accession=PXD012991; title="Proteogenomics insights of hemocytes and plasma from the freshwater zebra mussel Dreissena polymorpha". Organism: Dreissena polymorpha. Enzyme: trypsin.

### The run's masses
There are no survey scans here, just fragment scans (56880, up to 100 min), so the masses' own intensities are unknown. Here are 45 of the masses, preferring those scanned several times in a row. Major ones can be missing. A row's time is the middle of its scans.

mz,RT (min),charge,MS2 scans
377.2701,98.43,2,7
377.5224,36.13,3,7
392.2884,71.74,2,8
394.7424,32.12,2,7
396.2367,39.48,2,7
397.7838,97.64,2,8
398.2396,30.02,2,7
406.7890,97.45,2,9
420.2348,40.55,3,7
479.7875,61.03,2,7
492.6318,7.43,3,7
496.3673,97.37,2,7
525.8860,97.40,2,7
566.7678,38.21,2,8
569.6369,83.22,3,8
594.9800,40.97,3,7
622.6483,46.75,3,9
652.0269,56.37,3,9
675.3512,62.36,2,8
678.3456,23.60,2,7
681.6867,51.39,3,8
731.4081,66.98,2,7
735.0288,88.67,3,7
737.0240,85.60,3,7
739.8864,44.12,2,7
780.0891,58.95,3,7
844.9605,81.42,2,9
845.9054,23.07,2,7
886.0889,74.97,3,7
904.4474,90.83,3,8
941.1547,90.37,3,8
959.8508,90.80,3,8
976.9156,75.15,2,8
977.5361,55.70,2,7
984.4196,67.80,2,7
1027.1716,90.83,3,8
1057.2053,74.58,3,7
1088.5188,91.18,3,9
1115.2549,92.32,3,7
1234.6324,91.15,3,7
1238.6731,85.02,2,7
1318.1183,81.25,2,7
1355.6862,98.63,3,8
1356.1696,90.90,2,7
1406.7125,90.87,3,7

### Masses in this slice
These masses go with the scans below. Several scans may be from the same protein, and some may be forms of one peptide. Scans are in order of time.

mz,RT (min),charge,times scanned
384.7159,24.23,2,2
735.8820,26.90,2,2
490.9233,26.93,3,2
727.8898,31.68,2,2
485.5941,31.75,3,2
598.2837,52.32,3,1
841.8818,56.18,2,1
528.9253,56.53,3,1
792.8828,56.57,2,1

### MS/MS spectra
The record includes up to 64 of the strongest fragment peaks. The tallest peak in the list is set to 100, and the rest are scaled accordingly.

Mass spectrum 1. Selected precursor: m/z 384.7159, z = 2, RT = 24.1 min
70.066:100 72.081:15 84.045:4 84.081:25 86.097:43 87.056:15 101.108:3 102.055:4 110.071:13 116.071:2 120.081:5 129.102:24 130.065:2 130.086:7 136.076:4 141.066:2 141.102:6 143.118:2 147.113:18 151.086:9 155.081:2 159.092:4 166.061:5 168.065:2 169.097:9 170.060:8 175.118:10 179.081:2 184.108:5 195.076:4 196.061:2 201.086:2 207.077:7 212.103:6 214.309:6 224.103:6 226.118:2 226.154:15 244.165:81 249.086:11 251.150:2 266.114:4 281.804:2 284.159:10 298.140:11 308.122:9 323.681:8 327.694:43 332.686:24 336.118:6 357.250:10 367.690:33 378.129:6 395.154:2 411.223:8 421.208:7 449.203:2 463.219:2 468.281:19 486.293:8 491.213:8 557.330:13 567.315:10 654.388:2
Ions assigned:
* 147.113 = y1 +K
* 244.165 = y2 +P
* 357.250 = y3 +L
* 486.293 = y4 +E
* 557.330 = y5 +A
* 654.388 = y6 +P
* 327.694 = y6²⁺
* 212.103 = b2 +NP
* 129.102 = y1-H2O
* 130.086 = y1-NH3
* 226.154 = y2-H2O
* 468.281 = y4-H2O
* 195.076 = b2-NH3
* 266.114 = b3-NH3
* 395.154 = b4-NH3
* 87.056 = a1
* 184.108 = a2
* 141.102 = internal PA-CO
* 169.097 = internal PA
* 201.086 = internal AE
* 298.140 = internal PAE
* 411.223 = internal PAEL
* 70.066 = immonium P
* 84.045 = immonium E-H2O
* 84.081 = immonium K-NH3
* 86.097 = immonium L/I
* 101.108 = immonium K
* 102.055 = immonium E
Interpretation: NPAELPK
Reliability: very high, 99%
Protein: Tr-type G domain-containing protein (DPMN_107685, A0A9D4K7C8)

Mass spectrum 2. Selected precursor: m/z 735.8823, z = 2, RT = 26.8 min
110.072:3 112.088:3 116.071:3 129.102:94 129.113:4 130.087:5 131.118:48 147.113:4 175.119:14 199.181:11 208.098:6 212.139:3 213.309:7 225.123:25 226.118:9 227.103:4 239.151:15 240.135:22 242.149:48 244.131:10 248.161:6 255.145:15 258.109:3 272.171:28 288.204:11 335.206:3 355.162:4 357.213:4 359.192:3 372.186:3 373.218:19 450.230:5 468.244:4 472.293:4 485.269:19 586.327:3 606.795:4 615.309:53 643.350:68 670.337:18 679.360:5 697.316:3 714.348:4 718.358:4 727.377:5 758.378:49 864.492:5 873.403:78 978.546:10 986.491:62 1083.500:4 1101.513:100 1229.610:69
Ions assigned:
* 175.119 = y1 +R
* 272.171 = y2 +P
* 373.218 = y3 +T
* 586.327 = y5 +NV
* 643.350 = y6 +G
* 758.378 = y7 +D
* 873.403 = y8 +D
* 986.491 = y9 +I
* 1101.513 = y10 +D
* 1229.610 = y11 +K
* 615.309 = y11²⁺
* 242.149 = b2 +LQ
* 485.269 = b4 +KD
* 255.145 = y2-NH3
* 1083.500 = y10-H2O
* 606.795 = y11-NH3²⁺
* 670.337 = y12-H2O²⁺
* 225.123 = b2-NH3
* 468.244 = b4-NH3
* 244.131 = internal KD
* 357.213 = internal KDI
* 372.186 = internal QKD
* 112.088 = immonium R-NH3
* 129.113 = immonium R
Interpretation: LQKDIDDGNVTPR
Reliability: very high, 99%
Protein: Tr-type G domain-containing protein (DPMN_107685, A0A9D4K7C8)

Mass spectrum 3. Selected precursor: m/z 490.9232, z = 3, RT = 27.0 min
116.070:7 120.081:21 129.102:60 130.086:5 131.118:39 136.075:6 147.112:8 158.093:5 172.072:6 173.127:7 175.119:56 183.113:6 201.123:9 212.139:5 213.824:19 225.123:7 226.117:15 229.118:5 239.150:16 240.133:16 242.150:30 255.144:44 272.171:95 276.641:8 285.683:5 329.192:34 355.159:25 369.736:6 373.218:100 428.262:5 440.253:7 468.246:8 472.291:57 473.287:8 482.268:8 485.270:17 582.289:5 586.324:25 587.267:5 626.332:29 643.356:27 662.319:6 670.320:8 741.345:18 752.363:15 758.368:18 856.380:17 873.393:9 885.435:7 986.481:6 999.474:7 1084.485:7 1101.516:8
The same neutral mass as scan 2, at another charge and at about the same time. The peaks in common include that scan's y2, y3, y5, y6, y7, y8, y9 and y10.
Ions assigned:
* 175.119 = y1 +R
* 272.171 = y2 +P
* 373.218 = y3 +T
* 472.291 = y4 +V
* 586.324 = y5 +N
* 643.356 = y6 +G
* 758.368 = y7 +D
* 873.393 = y8 +D
* 986.481 = y9 +I
* 1101.516 = y10 +D
* 242.150 = b2 +LQ
* 485.270 = b4 +KD
* 885.435 = b8
* 999.474 = b9 +N
* 158.093 = y1-NH3
* 255.144 = y2-NH3
* 626.332 = y6-NH3
* 741.345 = y7-NH3
* 856.380 = y8-NH3
* 1084.485 = y10-NH3
* 225.123 = b2-NH3
* 468.246 = b4-NH3
* 172.072 = internal GN
* 173.127 = internal VT-CO
* 183.113 = internal VT-H2O
* 201.123 = internal VT
* 229.118 = internal DI
Interpretation: LQKDIDDGNVTPR
Reliability: very high, 99%
Protein: Tr-type G domain-containing protein (DPMN_107685, A0A9D4K7C8)

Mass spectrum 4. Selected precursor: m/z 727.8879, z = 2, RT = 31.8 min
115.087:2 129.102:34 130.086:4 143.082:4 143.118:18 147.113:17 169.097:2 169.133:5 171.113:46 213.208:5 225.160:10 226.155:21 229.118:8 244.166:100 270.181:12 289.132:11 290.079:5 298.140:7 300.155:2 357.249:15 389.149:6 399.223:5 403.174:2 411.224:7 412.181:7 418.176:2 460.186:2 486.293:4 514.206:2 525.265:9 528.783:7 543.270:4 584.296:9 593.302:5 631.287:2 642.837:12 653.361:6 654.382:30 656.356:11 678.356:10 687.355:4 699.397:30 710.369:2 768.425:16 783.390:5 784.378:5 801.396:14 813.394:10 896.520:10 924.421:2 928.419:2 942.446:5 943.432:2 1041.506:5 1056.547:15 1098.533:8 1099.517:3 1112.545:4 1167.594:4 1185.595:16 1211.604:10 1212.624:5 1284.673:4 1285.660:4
Relative to scan 1, the neutral mass is about 686.34 Da heavier. Shared peaks include scan 1's y1, y2, y3, y4 and y6.
Ions assigned:
* 147.113 = y1 +K
* 244.166 = y2 +P
* 357.249 = y3 +L
* 486.293 = y4 +E
* 654.382 = y6 +PA
* 768.425 = y7 +N
* 896.520 = y8 +K
* 1056.547 = y9 +C(cam)
* 528.783 = y9²⁺
* 1185.595 = y10 +E
* 593.302 = y10²⁺
* 1284.673 = y11 +V
* 642.837 = y11²⁺
* 678.356 = y12²⁺ +A
* 171.113 = b2 +VA
* 270.181 = b3 +V
* 399.223 = b4 +E
* 687.355 = b6 +C(cam)K
* 801.396 = b7 +N
* 1098.533 = b10 +PAE
* 1211.604 = b11 +L
* 129.102 = y1-H2O
* 130.086 = y1-NH3
* 226.155 = y2-H2O
* 1167.594 = y10-H2O
* 584.296 = y10-H2O²⁺
* 783.390 = b7-H2O
* 143.118 = a2
* 169.097 = internal PA
* 229.118 = internal VE
* 289.132 = internal C(cam)K
* 290.079 = internal EC(cam)
* 298.140 = internal PAE
* 300.155 = internal AVE
* 389.149 = internal VEC(cam)
* 403.174 = internal C(cam)KN
* 411.224 = internal PAEL
* 412.181 = internal NPAE
* 418.176 = internal EC(cam)K
* 460.186 = internal AVEC(cam)
Interpretation: VAVEC(cam)KNPAELPK
Reliability: very high, 99%
Protein: Tr-type G domain-containing protein (DPMN_107685, A0A9D4K7C8)

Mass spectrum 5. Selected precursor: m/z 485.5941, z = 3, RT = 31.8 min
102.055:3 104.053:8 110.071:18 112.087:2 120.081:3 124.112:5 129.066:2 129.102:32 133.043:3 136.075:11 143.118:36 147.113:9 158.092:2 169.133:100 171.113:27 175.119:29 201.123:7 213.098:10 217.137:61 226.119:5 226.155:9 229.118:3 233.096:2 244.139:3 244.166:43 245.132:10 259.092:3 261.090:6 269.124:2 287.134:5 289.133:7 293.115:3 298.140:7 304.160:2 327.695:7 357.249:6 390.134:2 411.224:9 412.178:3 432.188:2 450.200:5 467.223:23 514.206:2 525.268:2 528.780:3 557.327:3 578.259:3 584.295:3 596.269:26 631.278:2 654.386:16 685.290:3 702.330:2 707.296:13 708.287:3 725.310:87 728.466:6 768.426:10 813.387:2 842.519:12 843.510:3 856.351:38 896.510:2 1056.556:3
Same neutral mass as scan 4, at another charge and at about the same time. Recurring here: that scan's b2, y1, y2, y3, y6, y7, y9 and y9²⁺.
Ions assigned:
* 147.113 = y1 +K
* 244.166 = y2 +P
* 357.249 = y3 +L
* 557.327 = y5 +AE
* 654.386 = y6 +P
* 327.695 = y6²⁺
* 768.426 = y7 +N
* 1056.556 = y9 +C(cam)K
* 528.780 = y9²⁺
* 171.113 = b2 +VA
* 129.102 = y1-H2O
* 226.155 = y2-H2O
* 584.295 = y10-H2O²⁺
* 143.118 = a2
* 298.140 = internal PAE
* 411.224 = internal PAEL
* 102.055 = immonium E
* 133.043 = immonium C(cam)
Interpretation: VAVEC(cam)KNPAELPK
Reliability: very high, 99%
Protein: Tr-type G domain-containing protein (DPMN_107685, A0A9D4K7C8)
Probably mixed in: LMEEYER [z=2] - y1 175.119, b2 245.132, y2 304.160, y3 467.223, y4 596.269, y5 725.310, y6 856.351

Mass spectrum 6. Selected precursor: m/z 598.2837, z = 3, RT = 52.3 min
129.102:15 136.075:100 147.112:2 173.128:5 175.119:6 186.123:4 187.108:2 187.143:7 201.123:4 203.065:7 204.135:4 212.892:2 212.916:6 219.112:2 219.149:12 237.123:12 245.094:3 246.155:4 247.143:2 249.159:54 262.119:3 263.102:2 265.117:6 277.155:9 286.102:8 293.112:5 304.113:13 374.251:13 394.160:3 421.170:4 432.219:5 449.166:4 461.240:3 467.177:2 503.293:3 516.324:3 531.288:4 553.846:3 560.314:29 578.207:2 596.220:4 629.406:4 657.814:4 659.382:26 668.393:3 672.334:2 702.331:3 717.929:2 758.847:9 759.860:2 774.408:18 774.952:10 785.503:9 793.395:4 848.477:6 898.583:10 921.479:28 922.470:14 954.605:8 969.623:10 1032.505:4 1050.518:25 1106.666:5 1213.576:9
Ions assigned:
* 147.112 = y1 +K
* 374.251 = y3 +AR
* 503.293 = y4 +E
* 560.314 = y5 +G
* 659.382 = y6 +V
* 774.408 = y7 +D
* 921.479 = y8 +F
* 461.240 = y8²⁺
* 1050.518 = y9 +E
* 1213.576 = y10 +Y
* 657.814 = y11²⁺ +T
* 758.847 = y13²⁺ +SD
* 277.155 = b2 +YL
* 129.102 = y1-H2O
* 1032.505 = y9-H2O
* 249.159 = a2
* 173.128 = internal LS-CO
* 201.123 = internal LS
* 203.065 = internal SD
* 237.123 = internal TY-CO
* 263.102 = internal FD
* 265.117 = internal TY
* 286.102 = internal SDT-H2O
* 293.112 = internal YE
* 304.113 = internal SDT
* 394.160 = internal TYE
* 467.177 = internal SDTY
* 136.075 = immonium Y
Interpretation: YLSDTYEFDVGEARK
Reliability: very high, 99%
Protein: Tr-type G domain-containing protein (DPMN_107685, A0A9D4K7C8)
Probably mixed in: VFNVTQHALGVIVNKR [z=3] - y1 175.119, b2 247.143, y4 516.324, y5 629.406, y7 785.503, y8 898.583, y9 969.623

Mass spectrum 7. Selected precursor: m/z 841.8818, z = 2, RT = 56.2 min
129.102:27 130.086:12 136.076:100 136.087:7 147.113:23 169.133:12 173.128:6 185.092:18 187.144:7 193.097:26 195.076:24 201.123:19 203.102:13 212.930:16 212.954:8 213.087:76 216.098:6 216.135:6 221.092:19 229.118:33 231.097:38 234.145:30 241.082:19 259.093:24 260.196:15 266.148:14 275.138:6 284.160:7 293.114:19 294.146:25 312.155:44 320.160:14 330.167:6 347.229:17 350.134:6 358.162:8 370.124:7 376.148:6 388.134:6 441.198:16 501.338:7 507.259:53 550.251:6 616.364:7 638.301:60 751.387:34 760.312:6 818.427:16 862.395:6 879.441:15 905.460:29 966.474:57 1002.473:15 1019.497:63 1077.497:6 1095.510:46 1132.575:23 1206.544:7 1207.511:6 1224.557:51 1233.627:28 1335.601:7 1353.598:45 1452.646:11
Ions assigned:
* 147.113 = y1 +K
* 234.145 = y2 +S
* 347.229 = y3 +L
* 507.259 = y4 +C(cam)
* 638.301 = y5 +M
* 751.387 = y6 +I
* 879.441 = y7 +Q
* 966.474 = y8 +S
* 1095.510 = y9 +E
* 1224.557 = y10 +E
* 1353.598 = y11 +E
* 231.097 = b2 +ET
* 330.167 = b3 +V
* 129.102 = y1-H2O
* 130.086 = y1-NH3
* 216.135 = y2-H2O
* 1077.497 = y9-H2O
* 1206.544 = y10-H2O
* 1335.601 = y11-H2O
* 213.087 = b2-H2O
* 312.155 = b3-H2O
* 441.198 = b4-H2O
* 203.102 = a2
* 173.128 = internal TV-CO
* 201.123 = internal TV
* 216.098 = internal SQ
* 229.118 = internal VE
* 241.082 = internal EE-H2O
* 259.093 = internal EE
* 358.162 = internal VEE
* 370.124 = internal EEE-H2O
* 388.134 = internal EEE
Interpretation: ETVEEESQIMC(cam)LSK
Reliability: very high, 99%
Protein: Tr-type G domain-containing protein (DPMN_107685, A0A9D4K7C8)
Probably mixed in: VGYETINSSDDQILK [z=2] - y2 260.196, b3 320.160, y4 501.338, b5 550.251, y5 616.364, y7 818.427, y8 905.460, y9 1019.497, y11 1233.627

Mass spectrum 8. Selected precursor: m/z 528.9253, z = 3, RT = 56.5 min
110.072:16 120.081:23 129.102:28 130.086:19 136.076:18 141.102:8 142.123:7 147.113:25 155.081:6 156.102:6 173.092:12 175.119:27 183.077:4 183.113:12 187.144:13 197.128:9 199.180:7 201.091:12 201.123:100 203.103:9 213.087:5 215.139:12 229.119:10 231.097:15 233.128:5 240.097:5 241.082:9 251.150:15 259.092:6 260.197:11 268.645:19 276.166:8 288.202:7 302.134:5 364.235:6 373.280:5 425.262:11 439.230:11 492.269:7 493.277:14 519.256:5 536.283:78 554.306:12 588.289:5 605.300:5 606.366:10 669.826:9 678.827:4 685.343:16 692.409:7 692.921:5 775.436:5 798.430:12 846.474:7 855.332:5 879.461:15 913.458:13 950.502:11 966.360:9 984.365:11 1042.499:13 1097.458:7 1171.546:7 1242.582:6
Ions assigned:
* 147.113 = y1 +K
* 260.197 = y2 +I
* 373.280 = y3 +L
* 187.144 = y3²⁺
* 775.436 = y6 +C(cam)IE
* 846.474 = y7 +A
* 492.269 = y8²⁺ +H
* 678.827 = y11²⁺ +EED
* 229.119 = b2 +DL
* 129.102 = y1-H2O
* 130.086 = y1-NH3
* 605.300 = y10-H2O²⁺
* 669.826 = y11-H2O²⁺
* 201.123 = a2
* 110.072 = immonium H
Interpretation: DLEEDHAC(cam)IELIK
Reliability: very high, 99%
Protein: Tr-type G domain-containing protein (DPMN_107685, A0A9D4K7C8)

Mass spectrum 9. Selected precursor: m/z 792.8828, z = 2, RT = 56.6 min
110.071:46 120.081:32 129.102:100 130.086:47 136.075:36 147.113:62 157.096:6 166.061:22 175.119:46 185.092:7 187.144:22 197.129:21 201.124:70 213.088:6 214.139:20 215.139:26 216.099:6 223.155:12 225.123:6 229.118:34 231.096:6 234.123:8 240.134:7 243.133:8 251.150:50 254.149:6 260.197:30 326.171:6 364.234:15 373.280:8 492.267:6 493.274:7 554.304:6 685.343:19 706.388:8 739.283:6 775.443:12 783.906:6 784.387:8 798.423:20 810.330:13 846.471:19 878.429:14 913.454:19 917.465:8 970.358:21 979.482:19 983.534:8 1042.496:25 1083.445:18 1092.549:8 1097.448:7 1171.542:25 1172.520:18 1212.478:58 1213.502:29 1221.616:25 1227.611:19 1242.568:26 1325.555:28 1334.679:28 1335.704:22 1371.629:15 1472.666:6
The same neutral mass as scan 8, at another charge and at about the same time. The peaks in common include scan 8's b2, y1, y2, y3, y6, y7 and y8²⁺.
Ions assigned:
* 147.113 = y1 +K
* 260.197 = y2 +I
* 373.280 = y3 +L
* 775.443 = y6 +C(cam)IE
* 846.471 = y7 +A
* 983.534 = y8 +H
* 492.267 = y8²⁺
* 1227.611 = y10 +ED
* 229.118 = b2 +DL
* 739.283 = b6
* 810.330 = b7 +A
* 970.358 = b8 +C(cam)
* 1083.445 = b9 +I
* 1212.478 = b10 +E
* 1325.555 = b11 +L
* 129.102 = y1-H2O
* 130.086 = y1-NH3
* 201.124 = a2
* 110.071 = immonium H
Interpretation: DLEEDHAC(cam)IELIK
Reliability: very high, 99%
Protein: Tr-type G domain-containing protein (DPMN_107685, A0A9D4K7C8)

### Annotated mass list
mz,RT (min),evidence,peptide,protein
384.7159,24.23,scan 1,NPAELPK,Tr-type G domain-containing protein (A0A9D4K7C8)
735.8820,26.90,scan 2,LQKDIDDGNVTPR,Tr-type G domain-containing protein (A0A9D4K7C8)
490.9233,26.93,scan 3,LQKDIDDGNVTPR,Tr-type G domain-containing protein (A0A9D4K7C8)
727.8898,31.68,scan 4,VAVEC(cam)KNPAELPK,Tr-type G domain-containing protein (A0A9D4K7C8)
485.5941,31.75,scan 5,VAVEC(cam)KNPAELPK,Tr-type G domain-containing protein (A0A9D4K7C8)
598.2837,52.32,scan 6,YLSDTYEFDVGEARK,Tr-type G domain-containing protein (A0A9D4K7C8)
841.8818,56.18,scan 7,ETVEEESQIMC(cam)LSK,Tr-type G domain-containing protein (A0A9D4K7C8)
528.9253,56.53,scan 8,DLEEDHAC(cam)IELIK,Tr-type G domain-containing protein (A0A9D4K7C8)
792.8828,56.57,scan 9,DLEEDHAC(cam)IELIK,Tr-type G domain-containing protein (A0A9D4K7C8)

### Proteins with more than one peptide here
- Scans 1, 2, 3, 4, 5, 6, 7, 8 and 9: 6 peptides of Tr-type G domain-containing protein (DPMN_107685, A0A9D4K7C8). These scans cover residues 501-513, 554-566, 575-588, 607-619 and 628-642 of its 689 residues.